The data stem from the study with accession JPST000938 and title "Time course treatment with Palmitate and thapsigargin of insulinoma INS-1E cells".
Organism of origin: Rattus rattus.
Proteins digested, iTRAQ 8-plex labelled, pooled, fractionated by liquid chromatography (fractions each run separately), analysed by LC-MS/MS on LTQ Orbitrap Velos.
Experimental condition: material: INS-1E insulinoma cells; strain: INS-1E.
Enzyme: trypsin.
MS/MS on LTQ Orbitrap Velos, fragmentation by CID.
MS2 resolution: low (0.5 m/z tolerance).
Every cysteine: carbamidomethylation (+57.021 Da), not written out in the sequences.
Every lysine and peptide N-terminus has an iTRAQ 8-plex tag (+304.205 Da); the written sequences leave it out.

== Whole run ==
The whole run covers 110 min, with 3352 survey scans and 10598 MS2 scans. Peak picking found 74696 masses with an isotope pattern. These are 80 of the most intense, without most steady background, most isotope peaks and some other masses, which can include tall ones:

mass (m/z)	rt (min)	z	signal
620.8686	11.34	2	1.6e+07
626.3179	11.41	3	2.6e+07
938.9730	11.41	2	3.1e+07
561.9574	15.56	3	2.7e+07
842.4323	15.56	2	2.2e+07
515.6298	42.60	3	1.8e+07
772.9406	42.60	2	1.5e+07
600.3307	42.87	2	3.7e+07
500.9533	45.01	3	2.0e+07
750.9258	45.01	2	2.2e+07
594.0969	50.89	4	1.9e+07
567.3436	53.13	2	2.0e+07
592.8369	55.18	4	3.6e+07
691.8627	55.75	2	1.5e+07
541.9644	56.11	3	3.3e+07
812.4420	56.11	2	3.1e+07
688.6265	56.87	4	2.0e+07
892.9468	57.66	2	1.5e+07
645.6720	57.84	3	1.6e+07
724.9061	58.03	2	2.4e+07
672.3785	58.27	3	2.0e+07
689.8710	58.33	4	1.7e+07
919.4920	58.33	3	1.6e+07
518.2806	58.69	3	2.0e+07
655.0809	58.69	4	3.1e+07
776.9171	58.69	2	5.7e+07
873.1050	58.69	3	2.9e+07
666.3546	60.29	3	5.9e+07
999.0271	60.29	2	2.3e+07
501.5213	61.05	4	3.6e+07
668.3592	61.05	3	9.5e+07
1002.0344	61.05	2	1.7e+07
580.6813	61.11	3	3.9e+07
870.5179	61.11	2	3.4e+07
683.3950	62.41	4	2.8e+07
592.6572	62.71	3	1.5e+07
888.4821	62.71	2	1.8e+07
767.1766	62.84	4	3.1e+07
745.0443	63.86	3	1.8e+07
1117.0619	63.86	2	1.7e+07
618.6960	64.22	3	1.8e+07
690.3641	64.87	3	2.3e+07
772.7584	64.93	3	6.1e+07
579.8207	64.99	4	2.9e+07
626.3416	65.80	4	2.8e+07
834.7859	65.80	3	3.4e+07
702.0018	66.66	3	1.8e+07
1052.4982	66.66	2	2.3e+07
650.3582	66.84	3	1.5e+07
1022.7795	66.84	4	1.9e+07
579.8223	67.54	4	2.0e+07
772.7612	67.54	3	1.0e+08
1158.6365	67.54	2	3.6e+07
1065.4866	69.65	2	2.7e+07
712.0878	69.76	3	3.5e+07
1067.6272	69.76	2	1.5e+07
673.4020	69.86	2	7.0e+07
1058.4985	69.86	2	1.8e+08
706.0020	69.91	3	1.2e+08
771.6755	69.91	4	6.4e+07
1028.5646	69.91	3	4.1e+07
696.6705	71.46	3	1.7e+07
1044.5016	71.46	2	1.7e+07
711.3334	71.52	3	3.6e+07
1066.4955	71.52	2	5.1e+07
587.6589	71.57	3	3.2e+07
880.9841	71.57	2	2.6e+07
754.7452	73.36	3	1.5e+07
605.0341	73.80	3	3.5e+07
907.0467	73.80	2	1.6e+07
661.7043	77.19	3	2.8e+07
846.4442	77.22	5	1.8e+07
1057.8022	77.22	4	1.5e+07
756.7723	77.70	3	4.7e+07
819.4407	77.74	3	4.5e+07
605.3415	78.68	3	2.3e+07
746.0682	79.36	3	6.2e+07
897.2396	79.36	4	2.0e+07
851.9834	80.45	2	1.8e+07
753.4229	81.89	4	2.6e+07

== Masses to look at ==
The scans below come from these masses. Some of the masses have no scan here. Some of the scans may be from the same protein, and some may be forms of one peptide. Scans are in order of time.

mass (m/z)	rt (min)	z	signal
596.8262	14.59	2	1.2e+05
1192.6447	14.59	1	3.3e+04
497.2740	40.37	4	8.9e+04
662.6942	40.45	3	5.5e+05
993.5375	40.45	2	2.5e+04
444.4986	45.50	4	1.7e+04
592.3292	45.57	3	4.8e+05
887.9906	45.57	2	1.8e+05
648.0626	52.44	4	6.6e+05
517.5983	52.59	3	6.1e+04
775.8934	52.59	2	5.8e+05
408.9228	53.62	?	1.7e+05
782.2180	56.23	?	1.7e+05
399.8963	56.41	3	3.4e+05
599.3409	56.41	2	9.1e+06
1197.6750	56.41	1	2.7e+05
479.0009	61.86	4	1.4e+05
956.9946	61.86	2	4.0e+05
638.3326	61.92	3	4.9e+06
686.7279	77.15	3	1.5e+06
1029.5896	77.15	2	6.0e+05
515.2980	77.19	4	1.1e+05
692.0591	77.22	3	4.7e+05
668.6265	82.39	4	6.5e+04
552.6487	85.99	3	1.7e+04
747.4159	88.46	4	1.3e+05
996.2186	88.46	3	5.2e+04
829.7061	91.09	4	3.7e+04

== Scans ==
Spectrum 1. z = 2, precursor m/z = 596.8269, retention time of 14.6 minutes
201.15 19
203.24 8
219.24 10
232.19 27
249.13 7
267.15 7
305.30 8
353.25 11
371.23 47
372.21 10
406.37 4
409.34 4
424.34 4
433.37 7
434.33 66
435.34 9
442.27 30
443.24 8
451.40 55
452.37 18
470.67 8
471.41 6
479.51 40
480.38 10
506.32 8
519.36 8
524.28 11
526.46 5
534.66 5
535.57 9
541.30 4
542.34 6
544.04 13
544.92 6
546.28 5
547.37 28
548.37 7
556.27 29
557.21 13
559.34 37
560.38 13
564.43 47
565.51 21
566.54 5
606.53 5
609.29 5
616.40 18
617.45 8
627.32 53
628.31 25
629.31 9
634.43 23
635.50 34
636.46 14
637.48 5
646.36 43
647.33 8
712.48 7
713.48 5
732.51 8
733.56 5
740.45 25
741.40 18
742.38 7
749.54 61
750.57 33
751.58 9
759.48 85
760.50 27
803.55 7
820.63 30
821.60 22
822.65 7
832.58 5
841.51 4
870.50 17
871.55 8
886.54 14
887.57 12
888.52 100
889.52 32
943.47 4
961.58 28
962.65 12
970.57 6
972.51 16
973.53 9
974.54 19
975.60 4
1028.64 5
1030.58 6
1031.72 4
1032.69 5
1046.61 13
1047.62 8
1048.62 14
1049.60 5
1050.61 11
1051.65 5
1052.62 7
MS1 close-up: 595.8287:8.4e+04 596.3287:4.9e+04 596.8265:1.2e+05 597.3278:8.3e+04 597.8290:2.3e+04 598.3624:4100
Marked peaks: 232.19 (y2), 406.37 (a1), 434.33 (b1), 435.34 (b1 iso1), 519.36 (a2), 541.30 (y5-H2O), 542.34 (y5-NH3), 547.37 (b2), 548.37 (b2 iso1), 559.34 (y5), 560.38 (y5 iso1), 606.53 (a3), 616.40 (b3-H2O), 617.45 (b3-H2O iso1), 634.43 (b3), 646.36 (y6), 647.33 (y6 iso1), 759.48 (y7), 760.50 (y7 iso1), 832.58 (b5), 943.47 (b6-H2O), 961.58 (b6), 962.65 (b6 iso1)
Proposed peptides:
  ELSPTEGR | 0.98

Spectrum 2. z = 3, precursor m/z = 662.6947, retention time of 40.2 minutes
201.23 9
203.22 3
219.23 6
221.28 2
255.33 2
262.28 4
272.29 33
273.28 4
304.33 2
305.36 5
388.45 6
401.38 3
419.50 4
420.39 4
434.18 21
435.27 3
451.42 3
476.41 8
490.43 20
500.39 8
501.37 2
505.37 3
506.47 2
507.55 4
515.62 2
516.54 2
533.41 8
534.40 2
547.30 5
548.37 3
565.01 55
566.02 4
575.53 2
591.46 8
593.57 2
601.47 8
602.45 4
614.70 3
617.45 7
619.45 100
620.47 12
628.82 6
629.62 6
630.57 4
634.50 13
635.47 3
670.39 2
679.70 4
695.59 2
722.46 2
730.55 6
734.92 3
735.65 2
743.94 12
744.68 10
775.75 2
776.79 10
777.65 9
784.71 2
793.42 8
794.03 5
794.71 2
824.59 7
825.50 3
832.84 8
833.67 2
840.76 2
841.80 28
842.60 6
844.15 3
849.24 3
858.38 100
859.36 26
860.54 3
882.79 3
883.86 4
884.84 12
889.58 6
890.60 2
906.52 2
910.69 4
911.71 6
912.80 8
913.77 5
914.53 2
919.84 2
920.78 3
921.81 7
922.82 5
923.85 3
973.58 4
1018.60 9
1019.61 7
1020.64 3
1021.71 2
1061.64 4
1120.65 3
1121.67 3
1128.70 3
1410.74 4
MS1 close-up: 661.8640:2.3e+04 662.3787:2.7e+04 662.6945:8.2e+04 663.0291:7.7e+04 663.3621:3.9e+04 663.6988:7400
Marked peaks: 201.23 (y3^2), 272.29 (y2), 434.18 (b1 or b2^2), 500.39 (y4), 501.37 (y4 iso1), 565.01 (b4^2), 730.55 (y6), 743.94 (b8^2), 776.79 (y11^2), 858.38 (y8 or b10^2), 906.52 (b11^2), 973.58 (y9), 1120.65 (y10), 1121.67 (y10 iso1), 1128.70 (b4)
Proposed peptides:
  EKFDGATEVEPR | 0.99

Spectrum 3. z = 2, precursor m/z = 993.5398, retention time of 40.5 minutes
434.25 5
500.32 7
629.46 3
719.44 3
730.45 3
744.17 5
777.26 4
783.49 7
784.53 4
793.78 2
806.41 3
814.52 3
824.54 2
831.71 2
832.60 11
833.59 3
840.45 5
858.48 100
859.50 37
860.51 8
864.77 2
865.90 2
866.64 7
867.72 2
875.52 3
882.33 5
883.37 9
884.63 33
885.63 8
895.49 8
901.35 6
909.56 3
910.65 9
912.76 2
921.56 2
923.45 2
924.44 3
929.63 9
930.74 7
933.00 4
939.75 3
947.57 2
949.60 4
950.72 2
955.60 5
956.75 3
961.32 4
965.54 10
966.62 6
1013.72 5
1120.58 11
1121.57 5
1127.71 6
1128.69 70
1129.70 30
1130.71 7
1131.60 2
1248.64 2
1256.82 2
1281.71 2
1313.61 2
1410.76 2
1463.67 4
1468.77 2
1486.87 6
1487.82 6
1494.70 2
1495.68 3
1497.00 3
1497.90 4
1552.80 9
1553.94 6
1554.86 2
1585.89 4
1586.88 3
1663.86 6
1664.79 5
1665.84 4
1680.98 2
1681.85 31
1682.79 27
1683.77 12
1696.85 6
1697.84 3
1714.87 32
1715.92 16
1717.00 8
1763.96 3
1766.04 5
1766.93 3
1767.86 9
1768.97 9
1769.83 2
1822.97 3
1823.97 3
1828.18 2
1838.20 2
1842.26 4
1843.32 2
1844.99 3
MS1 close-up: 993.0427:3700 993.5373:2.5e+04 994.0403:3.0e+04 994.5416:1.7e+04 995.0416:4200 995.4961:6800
The same neutral mass as scan 2, in a different charge state and at about the same time. The peaks in common include that scan's b4, y4, y6 and y10.
Marked peaks: 434.25 (b1), 500.32 (y4), 629.46 (y5), 730.45 (y6), 783.49 (y7-H2O), 784.53 (y7-H2O iso1), 840.45 (y8-H2O), 858.48 (y8), 859.50 (y8 iso1), 866.64 (b2), 867.72 (b2 iso1), 1013.72 (b3), 1120.58 (y10), 1121.57 (y10 iso1), 1128.69 (b4), 1129.70 (b4 iso1), 1256.82 (b6), 1468.77 (b8-H2O), 1486.87 (b8), 1487.82 (b8 iso1), 1552.80 (y11), 1553.94 (y11 iso1), 1585.89 (b9), 1586.88 (b9 iso1), 1696.85 (b10-H2O), 1714.87 (b10), 1715.92 (b10 iso1)
Proposed peptides:
  EKFDGATEVEPR | 0.99

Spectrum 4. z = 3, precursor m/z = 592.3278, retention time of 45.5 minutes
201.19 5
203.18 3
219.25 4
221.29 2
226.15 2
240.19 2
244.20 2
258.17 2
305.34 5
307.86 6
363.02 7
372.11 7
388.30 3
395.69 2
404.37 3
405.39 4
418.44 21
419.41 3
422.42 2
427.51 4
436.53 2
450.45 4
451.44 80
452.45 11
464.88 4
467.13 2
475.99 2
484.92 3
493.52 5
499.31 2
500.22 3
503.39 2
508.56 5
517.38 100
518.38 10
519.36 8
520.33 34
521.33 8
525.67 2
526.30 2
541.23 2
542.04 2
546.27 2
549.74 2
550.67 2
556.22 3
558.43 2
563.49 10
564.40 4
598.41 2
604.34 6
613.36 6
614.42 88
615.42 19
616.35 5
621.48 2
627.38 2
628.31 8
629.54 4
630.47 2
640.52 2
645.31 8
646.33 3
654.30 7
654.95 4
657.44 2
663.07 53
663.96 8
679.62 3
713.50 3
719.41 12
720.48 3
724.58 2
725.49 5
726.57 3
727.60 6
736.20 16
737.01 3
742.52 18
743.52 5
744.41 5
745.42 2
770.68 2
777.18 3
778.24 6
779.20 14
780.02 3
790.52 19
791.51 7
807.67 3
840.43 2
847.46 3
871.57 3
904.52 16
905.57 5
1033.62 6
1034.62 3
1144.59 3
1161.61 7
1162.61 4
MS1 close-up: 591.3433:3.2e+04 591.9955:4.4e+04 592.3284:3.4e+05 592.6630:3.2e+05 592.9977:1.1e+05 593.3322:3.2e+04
Marked peaks: 418.44 (b1), 419.41 (b1 iso1), 451.44 (y1), 452.45 (y1 iso1), 517.38 (b2 or b7^2), 604.34 (b3), 614.42 (y2), 615.42 (y2 iso1), 663.07 (b9^2), 719.41 (b4), 720.48 (b4 iso1), 725.49 (y3-NH3), 726.57 (y3-NH3 iso1), 742.52 (y3), 743.52 (y3 iso1), 790.52 (b5), 791.51 (b5 iso1), 871.57 (y4), 904.52 (b6), 905.57 (b6 iso1), 1033.62 (b7), 1034.62 (b7 iso1), 1161.61 (b8), 1162.61 (b8 iso1)
Proposed peptides:
  LVSDANEQYK | 0.99

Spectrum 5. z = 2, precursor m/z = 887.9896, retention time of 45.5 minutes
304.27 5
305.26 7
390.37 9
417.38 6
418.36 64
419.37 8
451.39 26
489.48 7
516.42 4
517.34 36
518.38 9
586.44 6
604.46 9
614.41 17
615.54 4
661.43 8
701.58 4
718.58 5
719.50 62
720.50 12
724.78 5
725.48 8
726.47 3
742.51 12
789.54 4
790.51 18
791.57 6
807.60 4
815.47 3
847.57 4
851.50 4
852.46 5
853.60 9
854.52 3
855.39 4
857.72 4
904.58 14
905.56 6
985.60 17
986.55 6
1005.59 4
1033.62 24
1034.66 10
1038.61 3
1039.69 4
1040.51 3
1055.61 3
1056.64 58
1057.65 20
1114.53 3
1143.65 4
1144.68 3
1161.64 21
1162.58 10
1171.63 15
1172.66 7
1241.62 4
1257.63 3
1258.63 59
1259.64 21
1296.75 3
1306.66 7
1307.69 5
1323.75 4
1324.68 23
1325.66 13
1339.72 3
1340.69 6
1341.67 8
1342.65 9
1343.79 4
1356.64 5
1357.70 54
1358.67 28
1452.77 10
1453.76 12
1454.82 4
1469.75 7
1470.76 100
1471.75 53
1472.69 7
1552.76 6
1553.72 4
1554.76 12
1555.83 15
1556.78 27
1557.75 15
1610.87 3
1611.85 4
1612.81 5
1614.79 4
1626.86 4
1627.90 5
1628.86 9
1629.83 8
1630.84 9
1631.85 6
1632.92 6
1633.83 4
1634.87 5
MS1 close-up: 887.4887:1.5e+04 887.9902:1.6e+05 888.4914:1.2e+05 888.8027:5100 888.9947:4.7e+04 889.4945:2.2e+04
Same neutral mass as scan 4, in a different charge state and at about the same time. The peaks in common include scan 4's b4, b5, b6, b7, b8, y1, y2 and y3.
Marked peaks: 390.37 (a1), 418.36 (b1), 419.37 (b1 iso1), 451.39 (y1), 489.48 (a2), 517.34 (b2), 518.38 (b2 iso1), 586.44 (b3-H2O), 604.46 (b3), 614.41 (y2), 615.54 (y2 iso1), 701.58 (b4-H2O), 719.50 (b4), 720.50 (b4 iso1), 725.48 (y3-NH3), 726.47 (y3-NH3 iso1), 742.51 (y3), 790.51 (b5), 791.57 (b5 iso1), 853.60 (y4-H2O), 904.58 (b6), 905.56 (b6 iso1), 985.60 (y5), 986.55 (y5 iso1), 1005.59 (a7), 1033.62 (b7), 1034.66 (b7 iso1), 1038.61 (y6-H2O), 1056.64 (y6), 1057.65 (y6 iso1), 1143.65 (b8-H2O), 1161.64 (b8), 1162.58 (b8 iso1), 1171.63 (y7), 1172.66 (y7 iso1), 1241.62 (y8-NH3), 1258.63 (y8), 1259.64 (y8 iso1), 1296.75 (a9), 1306.66 (b9-H2O), 1324.68 (b9), 1325.66 (b9 iso1), 1339.72 (y9-H2O), 1340.69 (y9-NH3), 1357.70 (y9), 1358.67 (y9 iso1)
Proposed peptides:
  LVSDANEQYK | 0.99

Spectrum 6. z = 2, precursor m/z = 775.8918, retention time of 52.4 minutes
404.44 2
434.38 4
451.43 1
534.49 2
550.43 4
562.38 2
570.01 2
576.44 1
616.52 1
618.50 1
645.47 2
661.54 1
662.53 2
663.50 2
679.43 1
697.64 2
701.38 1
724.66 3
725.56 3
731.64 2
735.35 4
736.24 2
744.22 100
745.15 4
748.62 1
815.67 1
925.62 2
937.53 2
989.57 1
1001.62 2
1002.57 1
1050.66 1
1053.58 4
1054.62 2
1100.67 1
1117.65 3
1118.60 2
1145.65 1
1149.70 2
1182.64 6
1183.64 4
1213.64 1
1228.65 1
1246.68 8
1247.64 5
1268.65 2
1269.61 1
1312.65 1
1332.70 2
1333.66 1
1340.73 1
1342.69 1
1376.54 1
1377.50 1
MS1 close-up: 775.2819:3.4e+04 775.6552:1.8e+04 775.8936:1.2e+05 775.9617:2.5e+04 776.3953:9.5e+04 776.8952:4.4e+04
Marked peaks: 434.38 (b1), 534.49 (a2), 550.43 (y4), 562.38 (b2), 662.53 (y5-NH3), 1117.65 (y8), 1118.60 (y8 iso1)
Proposed peptides:
  EQYM[+15.9949]ELVYR | 0.90

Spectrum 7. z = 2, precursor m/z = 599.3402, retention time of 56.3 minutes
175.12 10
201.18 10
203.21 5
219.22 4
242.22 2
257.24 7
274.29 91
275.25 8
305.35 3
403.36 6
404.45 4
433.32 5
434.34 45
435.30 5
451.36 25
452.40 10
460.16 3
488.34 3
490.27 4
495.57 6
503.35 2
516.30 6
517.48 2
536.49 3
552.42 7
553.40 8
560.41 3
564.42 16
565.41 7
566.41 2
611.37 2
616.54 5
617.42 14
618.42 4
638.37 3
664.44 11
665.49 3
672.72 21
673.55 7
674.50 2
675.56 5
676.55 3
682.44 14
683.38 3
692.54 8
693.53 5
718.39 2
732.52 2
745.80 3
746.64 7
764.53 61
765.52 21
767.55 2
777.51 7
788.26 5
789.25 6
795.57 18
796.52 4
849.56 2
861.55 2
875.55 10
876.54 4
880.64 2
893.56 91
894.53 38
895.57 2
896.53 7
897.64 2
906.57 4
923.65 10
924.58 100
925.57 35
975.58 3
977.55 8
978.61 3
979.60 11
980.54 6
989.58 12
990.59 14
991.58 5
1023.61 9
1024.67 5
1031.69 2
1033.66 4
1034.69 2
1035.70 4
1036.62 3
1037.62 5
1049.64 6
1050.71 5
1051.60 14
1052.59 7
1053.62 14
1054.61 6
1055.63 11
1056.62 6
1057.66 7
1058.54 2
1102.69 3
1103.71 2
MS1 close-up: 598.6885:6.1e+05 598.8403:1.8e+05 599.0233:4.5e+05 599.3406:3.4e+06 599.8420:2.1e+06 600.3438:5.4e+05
Marked peaks: 175.12 (y1), 257.24 (y2-NH3), 274.29 (y2), 403.36 (y3), 434.34 (b1), 435.30 (b1 iso1), 516.30 (y4), 517.48 (y4 iso1), 553.40 (a2), 564.42 (b2-NH3), 565.41 (b2-NH3 iso1), 617.42 (y5), 618.42 (y5 iso1), 664.44 (b3-H2O), 665.49 (b3-H2O iso1), 682.44 (b3), 683.38 (b3 iso1), 764.53 (y6), 765.52 (y6 iso1), 767.55 (a4), 777.51 (b4-H2O), 795.57 (b4), 796.52 (b4 iso1), 896.53 (a5), 906.57 (b5-H2O), 924.58 (b5), 925.57 (b5 iso1), 1023.61 (b6), 1024.67 (b6 iso1)
Proposed peptides:
  EFTLEVR | 0.99

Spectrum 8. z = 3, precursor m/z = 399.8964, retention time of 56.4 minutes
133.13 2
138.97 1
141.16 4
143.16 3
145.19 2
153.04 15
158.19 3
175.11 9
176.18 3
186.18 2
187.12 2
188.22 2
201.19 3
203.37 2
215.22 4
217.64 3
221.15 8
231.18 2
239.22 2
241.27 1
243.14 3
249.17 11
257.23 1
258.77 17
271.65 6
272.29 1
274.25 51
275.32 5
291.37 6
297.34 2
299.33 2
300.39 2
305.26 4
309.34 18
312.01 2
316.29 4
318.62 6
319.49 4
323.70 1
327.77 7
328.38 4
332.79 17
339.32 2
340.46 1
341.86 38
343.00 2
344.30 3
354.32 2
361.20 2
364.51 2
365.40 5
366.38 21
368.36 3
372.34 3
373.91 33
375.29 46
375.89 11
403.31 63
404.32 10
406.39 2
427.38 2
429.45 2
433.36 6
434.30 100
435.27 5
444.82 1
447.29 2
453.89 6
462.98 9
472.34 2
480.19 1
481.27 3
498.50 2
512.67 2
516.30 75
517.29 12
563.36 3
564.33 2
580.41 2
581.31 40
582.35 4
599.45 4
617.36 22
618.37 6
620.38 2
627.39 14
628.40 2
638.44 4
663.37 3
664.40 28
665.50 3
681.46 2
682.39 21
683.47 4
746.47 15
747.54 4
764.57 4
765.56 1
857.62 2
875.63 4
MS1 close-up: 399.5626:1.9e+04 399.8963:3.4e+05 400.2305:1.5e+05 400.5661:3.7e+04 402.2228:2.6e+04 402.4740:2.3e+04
Same neutral mass as scan 7, at another charge and at about the same time. Recurring here: that scan's b1, b3, y1, y2, y3, y4 and y5.
Marked peaks: 175.11 (y1), 258.77 (y4^2), 274.25 (y2), 309.34 (y5^2), 341.86 (b3^2), 373.91 (y6-H2O^2), 403.31 (y3), 404.32 (y3 iso1), 434.30 (b1), 435.27 (b1 iso1), 462.98 (b5^2), 516.30 (y4), 517.29 (y4 iso1), 563.36 (b2-H2O), 581.31 (b2), 582.35 (b2 iso1), 617.36 (y5), 618.37 (y5 iso1), 664.40 (b3-H2O), 665.50 (b3-H2O iso1), 682.39 (b3), 683.47 (b3 iso1), 746.47 (y6-H2O), 747.54 (y6-H2O iso1)
Proposed peptides:
  EFTLEVR | 0.99

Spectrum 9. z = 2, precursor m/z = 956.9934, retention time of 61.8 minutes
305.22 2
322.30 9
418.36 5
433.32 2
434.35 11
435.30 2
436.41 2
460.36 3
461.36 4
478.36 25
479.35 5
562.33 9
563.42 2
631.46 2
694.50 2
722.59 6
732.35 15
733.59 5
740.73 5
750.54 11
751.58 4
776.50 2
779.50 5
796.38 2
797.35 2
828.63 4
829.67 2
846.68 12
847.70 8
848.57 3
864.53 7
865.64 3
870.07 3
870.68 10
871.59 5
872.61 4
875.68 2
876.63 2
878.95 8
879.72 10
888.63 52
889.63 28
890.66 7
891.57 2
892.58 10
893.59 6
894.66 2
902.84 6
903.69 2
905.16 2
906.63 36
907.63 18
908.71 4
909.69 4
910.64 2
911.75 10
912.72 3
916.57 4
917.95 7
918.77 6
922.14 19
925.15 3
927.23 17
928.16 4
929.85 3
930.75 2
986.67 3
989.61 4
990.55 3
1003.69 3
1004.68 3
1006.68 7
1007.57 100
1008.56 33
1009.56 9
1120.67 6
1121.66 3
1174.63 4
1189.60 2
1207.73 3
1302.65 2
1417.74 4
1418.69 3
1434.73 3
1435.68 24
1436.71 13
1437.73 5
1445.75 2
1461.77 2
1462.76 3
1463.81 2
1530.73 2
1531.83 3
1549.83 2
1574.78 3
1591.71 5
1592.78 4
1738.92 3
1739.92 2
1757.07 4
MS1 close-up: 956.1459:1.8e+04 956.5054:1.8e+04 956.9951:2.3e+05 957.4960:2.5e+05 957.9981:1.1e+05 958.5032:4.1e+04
Marked peaks: 305.22 (y2-NH3), 322.30 (y2), 434.35 (b1), 435.30 (b1 iso1), 460.36 (y3-H2O), 461.36 (y3-NH3), 478.36 (y3), 479.35 (y3 iso1), 562.33 (b2), 563.42 (b2 iso1), 694.50 (a3), 776.50 (y6-NH3), 779.50 (b4), 864.53 (a5), 888.63 (y7-H2O), 889.63 (y7-H2O iso1), 892.58 (b5), 893.59 (b5 iso1), 906.63 (y7), 907.63 (y7 iso1), 989.61 (b6-H2O), 1003.69 (y8-H2O), 1007.57 (b6), 1008.56 (b6 iso1), 1120.67 (b7), 1121.66 (b7 iso1), 1174.63 (y10-NH3), 1189.60 (b8-H2O), 1207.73 (b8), 1417.74 (b10-H2O), 1435.68 (b10), 1436.71 (b10 iso1), 1461.77 (y12-H2O), 1462.76 (y12-NH3), 1463.81 (y12-NH3 iso1), 1574.78 (b11-NH3), 1738.92 (b12), 1739.92 (b12 iso1)
Proposed peptides:
  EQCGLDLSIDRFR | 0.99

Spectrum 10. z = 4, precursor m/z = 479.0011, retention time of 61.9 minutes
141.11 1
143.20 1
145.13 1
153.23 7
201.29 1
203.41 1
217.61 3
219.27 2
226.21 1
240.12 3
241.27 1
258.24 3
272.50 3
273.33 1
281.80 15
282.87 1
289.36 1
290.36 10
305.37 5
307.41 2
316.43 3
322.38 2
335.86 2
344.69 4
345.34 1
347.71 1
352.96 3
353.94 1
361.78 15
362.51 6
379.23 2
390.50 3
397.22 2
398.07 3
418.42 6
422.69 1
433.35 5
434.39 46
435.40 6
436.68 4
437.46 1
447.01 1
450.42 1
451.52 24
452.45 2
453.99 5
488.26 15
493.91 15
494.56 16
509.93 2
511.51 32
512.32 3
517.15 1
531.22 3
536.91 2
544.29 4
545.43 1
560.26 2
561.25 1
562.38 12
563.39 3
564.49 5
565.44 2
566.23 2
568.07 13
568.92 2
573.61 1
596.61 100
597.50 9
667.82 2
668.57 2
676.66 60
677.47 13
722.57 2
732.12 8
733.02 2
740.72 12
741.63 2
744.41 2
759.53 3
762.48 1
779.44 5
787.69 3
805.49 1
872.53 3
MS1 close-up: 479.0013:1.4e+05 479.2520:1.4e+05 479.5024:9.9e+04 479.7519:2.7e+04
Same neutral mass as scan 9, in a different charge state and at about the same time. Shared peaks include that scan's b1, b2 and b4.
Marked peaks: 281.80 (b2^2), 361.78 (b3^2), 397.22 (y6^2), 434.39 (b1), 435.40 (b1 iso1), 451.52 (y11^3), 453.99 (y7^2), 493.91 (y12^3), 511.51 (y8^2), 544.29 (b2-H2O), 545.43 (b2-H2O iso1), 562.38 (b2), 563.39 (b2 iso1), 568.07 (y9^2), 596.61 (y10^2), 676.66 (y11^2), 740.72 (y12^2), 779.44 (b4)
Proposed peptides:
  EQCGLDLSIDRFR | 0.99

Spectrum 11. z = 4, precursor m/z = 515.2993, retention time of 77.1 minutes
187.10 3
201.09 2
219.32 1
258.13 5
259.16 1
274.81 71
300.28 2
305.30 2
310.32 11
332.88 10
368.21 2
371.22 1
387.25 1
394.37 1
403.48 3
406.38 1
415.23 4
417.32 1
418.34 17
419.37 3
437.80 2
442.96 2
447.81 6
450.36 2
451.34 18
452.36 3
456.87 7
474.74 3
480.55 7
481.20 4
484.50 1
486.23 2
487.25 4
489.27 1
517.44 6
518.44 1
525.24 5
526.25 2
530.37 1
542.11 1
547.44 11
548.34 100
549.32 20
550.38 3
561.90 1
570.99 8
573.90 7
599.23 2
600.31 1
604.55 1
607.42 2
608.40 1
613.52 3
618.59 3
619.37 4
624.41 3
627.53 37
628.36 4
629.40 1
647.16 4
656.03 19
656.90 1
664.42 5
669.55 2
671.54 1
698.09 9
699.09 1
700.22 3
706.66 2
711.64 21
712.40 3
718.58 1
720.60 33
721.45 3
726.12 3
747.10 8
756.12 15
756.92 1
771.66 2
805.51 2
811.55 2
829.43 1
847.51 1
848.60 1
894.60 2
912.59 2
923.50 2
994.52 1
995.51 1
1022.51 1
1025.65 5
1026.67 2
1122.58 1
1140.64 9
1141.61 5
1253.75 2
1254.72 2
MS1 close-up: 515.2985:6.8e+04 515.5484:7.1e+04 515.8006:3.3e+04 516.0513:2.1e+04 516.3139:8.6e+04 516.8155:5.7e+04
Marked peaks: 274.81 (y2^2), 310.32 (y3^2), 332.88 (b3^2), 418.34 (b1), 419.37 (b1 iso1), 451.34 (y1), 452.36 (y1 iso1), 548.34 (y2), 549.32 (y2 iso1), 570.99 (b7^2), 573.90 (y8^2), 619.37 (y3), 624.41 (y9^2), 627.53 (b8^2), 656.03 (b9^2), 664.42 (b3), 698.09 (y10^2), 711.64 (b10-H2O^2), 720.60 (b10^2), 747.10 (b11-H2O^2), 756.12 (b11^2), 771.66 (y11^2), 805.51 (y5), 894.60 (b5-H2O), 912.59 (b5), 1025.65 (b6), 1026.67 (b6 iso1), 1140.64 (b7), 1141.61 (b7 iso1), 1253.75 (b8), 1254.72 (b8 iso1)
Proposed peptides:
  IVM[+15.9949]FTIDIGEAPK | 0.99

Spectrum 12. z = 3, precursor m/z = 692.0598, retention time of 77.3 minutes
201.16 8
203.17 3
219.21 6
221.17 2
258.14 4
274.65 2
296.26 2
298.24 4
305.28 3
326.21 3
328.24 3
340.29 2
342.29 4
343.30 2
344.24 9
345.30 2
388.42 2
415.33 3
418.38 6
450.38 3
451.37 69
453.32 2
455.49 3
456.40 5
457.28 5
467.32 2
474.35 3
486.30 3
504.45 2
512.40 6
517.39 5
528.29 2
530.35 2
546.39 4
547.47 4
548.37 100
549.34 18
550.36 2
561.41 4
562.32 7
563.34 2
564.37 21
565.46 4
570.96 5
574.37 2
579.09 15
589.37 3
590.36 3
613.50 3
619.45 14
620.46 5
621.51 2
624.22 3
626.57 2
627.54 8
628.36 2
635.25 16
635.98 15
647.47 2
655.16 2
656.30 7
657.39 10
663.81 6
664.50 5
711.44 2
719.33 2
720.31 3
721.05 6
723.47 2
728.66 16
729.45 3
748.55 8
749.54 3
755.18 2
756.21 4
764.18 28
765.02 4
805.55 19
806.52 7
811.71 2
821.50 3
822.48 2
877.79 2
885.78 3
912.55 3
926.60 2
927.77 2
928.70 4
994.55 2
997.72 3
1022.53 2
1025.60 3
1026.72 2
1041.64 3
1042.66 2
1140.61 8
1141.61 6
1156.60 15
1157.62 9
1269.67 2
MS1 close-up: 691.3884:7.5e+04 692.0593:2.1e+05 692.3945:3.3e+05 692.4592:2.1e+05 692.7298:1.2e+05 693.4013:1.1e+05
Relative to scan 11, this peptide measures about 15.99 Da heavier. Recurring here: scan 11's b1, y1, y2, y3 and y5. Shifted by that mass, divided by the ion's charge: scan 11's b5 to 928.70, b6 to 1041.64, b7 to 1156.60, b7^2 to 579.09, b8 to 1269.67.
Marked peaks: 418.38 (b1), 451.37 (y1), 548.37 (y2), 549.34 (y2 iso1), 579.09 (b7^2), 619.45 (y3), 620.46 (y3 iso1), 635.25 (b8^2), 728.66 (b10^2), 748.55 (y4), 749.54 (y4 iso1), 764.18 (b11^2), 805.55 (y5), 806.52 (y5 iso1), 928.70 (b5), 1041.64 (b6), 1042.66 (b6 iso1), 1156.60 (b7), 1157.62 (b7 iso1), 1269.67 (b8)
Proposed peptides:
  IVM[+31.9898]FTIDIGEAPK | 0.80

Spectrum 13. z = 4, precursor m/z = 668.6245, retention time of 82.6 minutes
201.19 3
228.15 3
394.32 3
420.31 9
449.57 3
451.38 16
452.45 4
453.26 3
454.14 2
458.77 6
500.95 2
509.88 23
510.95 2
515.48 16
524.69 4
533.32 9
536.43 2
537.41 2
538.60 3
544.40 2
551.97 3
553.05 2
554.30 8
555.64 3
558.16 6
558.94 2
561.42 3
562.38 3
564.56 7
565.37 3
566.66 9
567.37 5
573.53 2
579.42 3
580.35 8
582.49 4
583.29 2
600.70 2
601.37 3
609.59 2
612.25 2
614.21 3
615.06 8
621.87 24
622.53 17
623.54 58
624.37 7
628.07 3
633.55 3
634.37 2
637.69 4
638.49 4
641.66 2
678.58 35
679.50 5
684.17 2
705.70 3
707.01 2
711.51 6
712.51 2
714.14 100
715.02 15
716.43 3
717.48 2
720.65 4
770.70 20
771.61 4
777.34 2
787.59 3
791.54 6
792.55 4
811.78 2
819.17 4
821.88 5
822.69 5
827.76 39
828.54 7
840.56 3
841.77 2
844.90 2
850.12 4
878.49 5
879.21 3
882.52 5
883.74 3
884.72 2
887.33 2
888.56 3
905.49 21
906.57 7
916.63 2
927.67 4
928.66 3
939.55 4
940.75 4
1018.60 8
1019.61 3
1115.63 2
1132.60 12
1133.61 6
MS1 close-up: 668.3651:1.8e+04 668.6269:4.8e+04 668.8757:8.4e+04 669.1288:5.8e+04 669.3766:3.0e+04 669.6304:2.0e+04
Marked peaks: 420.31 (b1), 451.38 (y1), 452.45 (y1 iso1), 509.88 (b6^2), 515.48 (y6^2 or b2-H2O), 533.32 (b2), 561.42 (y2-H2O), 562.38 (y2-NH3), 579.42 (y2), 621.87 (y8^2 or y14-H2O^3), 623.54 (b8^2), 678.58 (y9^2), 714.14 (y10^2), 716.43 (y3), 770.70 (y11^2), 787.59 (y4), 791.54 (b4), 792.55 (b4 iso1), 827.76 (y12^2), 905.49 (b5), 906.57 (b5 iso1), 1018.60 (b6), 1019.61 (b6 iso1), 1115.63 (b7-NH3), 1132.60 (b7), 1133.61 (b7 iso1)
Proposed peptides:
  DLEENLNIAINVIEAHQK | 0.99

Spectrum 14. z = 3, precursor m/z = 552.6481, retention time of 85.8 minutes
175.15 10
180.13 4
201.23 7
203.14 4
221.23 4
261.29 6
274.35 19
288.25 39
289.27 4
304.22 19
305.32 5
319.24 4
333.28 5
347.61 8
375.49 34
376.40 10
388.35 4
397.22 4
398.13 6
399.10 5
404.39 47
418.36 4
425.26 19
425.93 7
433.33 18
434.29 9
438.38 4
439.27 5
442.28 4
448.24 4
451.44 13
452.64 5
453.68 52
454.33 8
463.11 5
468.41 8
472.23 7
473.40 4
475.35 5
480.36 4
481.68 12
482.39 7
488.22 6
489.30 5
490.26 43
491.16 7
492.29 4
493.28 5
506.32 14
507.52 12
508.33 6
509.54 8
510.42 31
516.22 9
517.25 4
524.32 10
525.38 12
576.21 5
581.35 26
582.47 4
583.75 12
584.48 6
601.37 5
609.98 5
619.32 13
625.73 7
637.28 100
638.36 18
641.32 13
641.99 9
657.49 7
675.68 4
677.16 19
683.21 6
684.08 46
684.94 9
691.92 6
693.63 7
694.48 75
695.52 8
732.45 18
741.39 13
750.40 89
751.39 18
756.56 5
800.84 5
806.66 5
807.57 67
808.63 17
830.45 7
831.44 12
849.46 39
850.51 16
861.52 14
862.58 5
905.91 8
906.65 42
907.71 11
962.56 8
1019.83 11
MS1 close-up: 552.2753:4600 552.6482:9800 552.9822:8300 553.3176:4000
Marked peaks: 175.15 (y1), 304.22 (y2), 319.24 (y5^2), 375.49 (y6^2 or y3), 404.39 (b4^2), 425.26 (y7^2), 453.68 (b5^2), 468.41 (b1), 472.23 (y4-H2O), 481.68 (y8^2), 490.26 (y4), 491.16 (y4 iso1), 510.42 (b6^2), 581.35 (b2), 582.47 (b2 iso1), 619.32 (y5-H2O), 637.28 (y5), 638.36 (y5 iso1), 641.32 (b8^2), 677.16 (b9^2), 694.48 (b3), 695.52 (b3 iso1), 732.45 (b10-H2O^2 or y6-H2O), 741.39 (b10^2), 750.40 (y6), 751.39 (y6 iso1), 807.57 (b4), 808.63 (b4 iso1), 831.44 (y7-H2O), 849.46 (y7), 850.51 (y7 iso1), 906.65 (b5), 907.71 (b5 iso1), 962.56 (y8), 1019.83 (b6)
Proposed peptides:
  YLLLVLM[+15.9949]DAER | 0.99

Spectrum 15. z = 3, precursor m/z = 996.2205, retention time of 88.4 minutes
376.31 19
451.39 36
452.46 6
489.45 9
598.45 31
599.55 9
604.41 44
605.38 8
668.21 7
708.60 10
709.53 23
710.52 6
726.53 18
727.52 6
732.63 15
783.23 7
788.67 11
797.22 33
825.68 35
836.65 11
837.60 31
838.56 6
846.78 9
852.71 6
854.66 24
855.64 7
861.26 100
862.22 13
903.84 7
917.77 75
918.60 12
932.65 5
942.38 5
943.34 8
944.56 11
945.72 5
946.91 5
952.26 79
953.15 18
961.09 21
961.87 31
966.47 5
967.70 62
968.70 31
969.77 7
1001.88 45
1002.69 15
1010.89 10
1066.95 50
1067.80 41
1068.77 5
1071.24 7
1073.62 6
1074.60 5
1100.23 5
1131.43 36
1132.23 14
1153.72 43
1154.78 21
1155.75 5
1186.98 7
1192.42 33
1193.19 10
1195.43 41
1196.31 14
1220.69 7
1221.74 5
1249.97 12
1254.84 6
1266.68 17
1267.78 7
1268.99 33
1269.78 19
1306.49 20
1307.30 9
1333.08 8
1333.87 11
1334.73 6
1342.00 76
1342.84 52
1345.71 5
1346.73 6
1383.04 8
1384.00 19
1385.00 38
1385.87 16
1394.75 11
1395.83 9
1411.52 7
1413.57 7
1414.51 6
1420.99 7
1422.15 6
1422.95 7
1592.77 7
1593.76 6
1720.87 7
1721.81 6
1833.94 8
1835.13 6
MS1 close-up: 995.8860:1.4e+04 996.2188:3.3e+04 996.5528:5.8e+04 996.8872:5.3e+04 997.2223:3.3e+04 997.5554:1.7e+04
Marked peaks: 376.31 (b1), 451.39 (y1), 452.46 (y1 iso1), 489.45 (b2), 598.45 (y2), 599.55 (y2 iso1), 604.41 (b3), 605.38 (b3 iso1), 708.60 (y3-H2O), 709.53 (y3-NH3), 710.52 (y3-NH3 iso1), 726.53 (y3), 727.52 (y3 iso1), 732.63 (b10^2), 788.67 (b5 or b11-NH3^2), 797.22 (b11^2), 825.68 (b12^2), 836.65 (y4-H2O), 854.66 (y4), 855.64 (y4 iso1), 861.26 (b13^2), 917.77 (b14^2), 944.56 (b6), 945.72 (b6 iso1), 952.26 (b15-H2O^2), 961.09 (b15^2), 967.70 (y5), 968.70 (y5 iso1), 1010.89 (b16^2), 1066.95 (b17^2 or y6), 1073.62 (b7), 1074.60 (b7 iso1), 1100.23 (y16^2), 1131.43 (b18^2), 1153.72 (y7), 1154.78 (y7 iso1), 1192.42 (y18^2), 1195.43 (b19^2), 1220.69 (b8), 1221.74 (b8 iso1), 1249.97 (y19^2), 1268.99 (b20^2), 1306.49 (y20^2), 1394.75 (y10), 1395.83 (y10 iso1), 1592.77 (b11), 1593.76 (b11 iso1), 1720.87 (b13), 1721.81 (b13 iso1), 1833.94 (b14), 1835.13 (b14 iso1)
Proposed peptides:
  AIDALREFNEEGALSVLQQFK | 0.99

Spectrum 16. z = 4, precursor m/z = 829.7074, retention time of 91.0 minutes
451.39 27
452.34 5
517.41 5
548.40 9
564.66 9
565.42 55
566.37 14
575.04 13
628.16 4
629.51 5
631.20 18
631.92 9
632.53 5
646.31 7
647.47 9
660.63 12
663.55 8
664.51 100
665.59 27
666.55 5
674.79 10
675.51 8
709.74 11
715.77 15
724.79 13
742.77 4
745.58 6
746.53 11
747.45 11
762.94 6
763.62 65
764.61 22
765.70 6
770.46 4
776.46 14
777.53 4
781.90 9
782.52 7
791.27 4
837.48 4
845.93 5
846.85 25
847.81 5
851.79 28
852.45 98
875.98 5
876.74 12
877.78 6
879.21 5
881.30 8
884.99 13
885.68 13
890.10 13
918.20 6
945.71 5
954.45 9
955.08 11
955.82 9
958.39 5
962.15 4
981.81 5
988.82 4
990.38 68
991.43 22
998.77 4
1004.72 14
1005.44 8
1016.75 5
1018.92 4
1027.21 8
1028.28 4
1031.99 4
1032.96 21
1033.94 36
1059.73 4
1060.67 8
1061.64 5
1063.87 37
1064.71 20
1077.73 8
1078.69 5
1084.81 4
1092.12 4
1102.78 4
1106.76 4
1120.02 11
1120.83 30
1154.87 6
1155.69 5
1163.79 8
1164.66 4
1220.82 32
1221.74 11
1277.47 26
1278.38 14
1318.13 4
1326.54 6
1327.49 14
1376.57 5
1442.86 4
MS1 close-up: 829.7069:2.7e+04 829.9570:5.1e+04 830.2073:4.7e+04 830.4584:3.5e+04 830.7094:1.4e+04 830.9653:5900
Marked peaks: 451.39 (y1), 452.34 (y1 iso1), 517.41 (b6^2), 548.40 (y2-NH3), 565.42 (y2), 566.37 (y2 iso1), 575.04 (b7^2), 647.47 (y3-NH3), 664.51 (y3), 665.59 (y3 iso1), 745.58 (y4-H2O), 746.53 (y4-NH3), 763.62 (y4), 764.61 (y4 iso1), 781.90 (b11^2), 846.85 (b12^2), 876.74 (y5), 890.10 (b13^2), 954.45 (b14^2), 990.38 (b15^2), 1059.73 (y7-H2O), 1060.67 (y7-NH3), 1061.64 (y7-NH3 iso1), 1063.87 (b16^2), 1077.73 (y7), 1078.69 (y7 iso1), 1084.81 (y17^2), 1120.02 (b17^2), 1163.79 (b18^2), 1220.82 (b19^2), 1277.47 (b20^2)
Proposed peptides:
  RM[+15.9949]AQLLDLSVDESEAFLSNLVVNK | 0.99

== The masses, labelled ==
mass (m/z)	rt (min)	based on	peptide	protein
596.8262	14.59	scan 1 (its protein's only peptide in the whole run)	ELSPTEGR	Herc3 (rests on one peptide)
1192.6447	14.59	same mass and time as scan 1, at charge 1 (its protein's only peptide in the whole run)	ELSPTEGR	Herc3 (rests on one peptide)
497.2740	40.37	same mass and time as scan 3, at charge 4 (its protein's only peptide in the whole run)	EKFDGATEVEPR	Wnt4 (rests on one peptide)
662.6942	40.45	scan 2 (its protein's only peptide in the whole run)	EKFDGATEVEPR	Wnt4 (rests on one peptide)
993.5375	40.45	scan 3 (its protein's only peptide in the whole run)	EKFDGATEVEPR	Wnt4 (rests on one peptide)
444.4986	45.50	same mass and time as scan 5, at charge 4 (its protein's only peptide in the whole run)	LVSDANEQYK	Macf1 (rests on one peptide)
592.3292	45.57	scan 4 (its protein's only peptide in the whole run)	LVSDANEQYK	Macf1 (rests on one peptide)
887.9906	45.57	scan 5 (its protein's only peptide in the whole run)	LVSDANEQYK	Macf1 (rests on one peptide)
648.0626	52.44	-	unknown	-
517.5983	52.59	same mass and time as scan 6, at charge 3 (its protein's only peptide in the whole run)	EQYM[+15.9949]ELVYR	Polr1a (rests on one peptide)
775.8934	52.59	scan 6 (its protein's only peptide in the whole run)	EQYM[+15.9949]ELVYR	Polr1a (rests on one peptide)
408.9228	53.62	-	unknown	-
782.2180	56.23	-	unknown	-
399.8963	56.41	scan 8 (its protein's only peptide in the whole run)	EFTLEVR	Mrps26 (rests on one peptide)
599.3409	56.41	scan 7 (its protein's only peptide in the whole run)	EFTLEVR	Mrps26 (rests on one peptide)
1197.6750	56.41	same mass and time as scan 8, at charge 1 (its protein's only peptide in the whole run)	EFTLEVR	Mrps26 (rests on one peptide)
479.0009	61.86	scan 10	EQCGLDLSIDRFR	Usp47
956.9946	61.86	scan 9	EQCGLDLSIDRFR	Usp47
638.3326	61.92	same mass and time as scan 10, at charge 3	EQCGLDLSIDRFR	Usp47
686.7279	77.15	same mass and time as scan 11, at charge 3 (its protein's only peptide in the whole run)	IVM[+15.9949]FTIDIGEAPK	Tmed2 (rests on one peptide)
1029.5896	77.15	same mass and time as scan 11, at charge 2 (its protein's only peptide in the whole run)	IVM[+15.9949]FTIDIGEAPK	Tmed2 (rests on one peptide)
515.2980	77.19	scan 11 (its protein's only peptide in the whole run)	IVM[+15.9949]FTIDIGEAPK	Tmed2 (rests on one peptide)
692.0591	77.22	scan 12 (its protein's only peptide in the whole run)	IVM[+31.9898]FTIDIGEAPK (uncertain)	Tmed2, if the peptide is right (rests on one peptide)
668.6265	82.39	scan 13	DLEENLNIAINVIEAHQK	Atxn10
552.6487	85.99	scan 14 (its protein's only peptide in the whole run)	YLLLVLM[+15.9949]DAER	Srp68 (rests on one peptide)
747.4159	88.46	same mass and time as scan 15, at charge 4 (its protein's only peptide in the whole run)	AIDALREFNEEGALSVLQQFK	Hnrnpr (rests on one peptide)
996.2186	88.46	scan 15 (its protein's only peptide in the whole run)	AIDALREFNEEGALSVLQQFK	Hnrnpr (rests on one peptide)
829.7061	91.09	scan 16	RM[+15.9949]AQLLDLSVDESEAFLSNLVVNK	Psmd12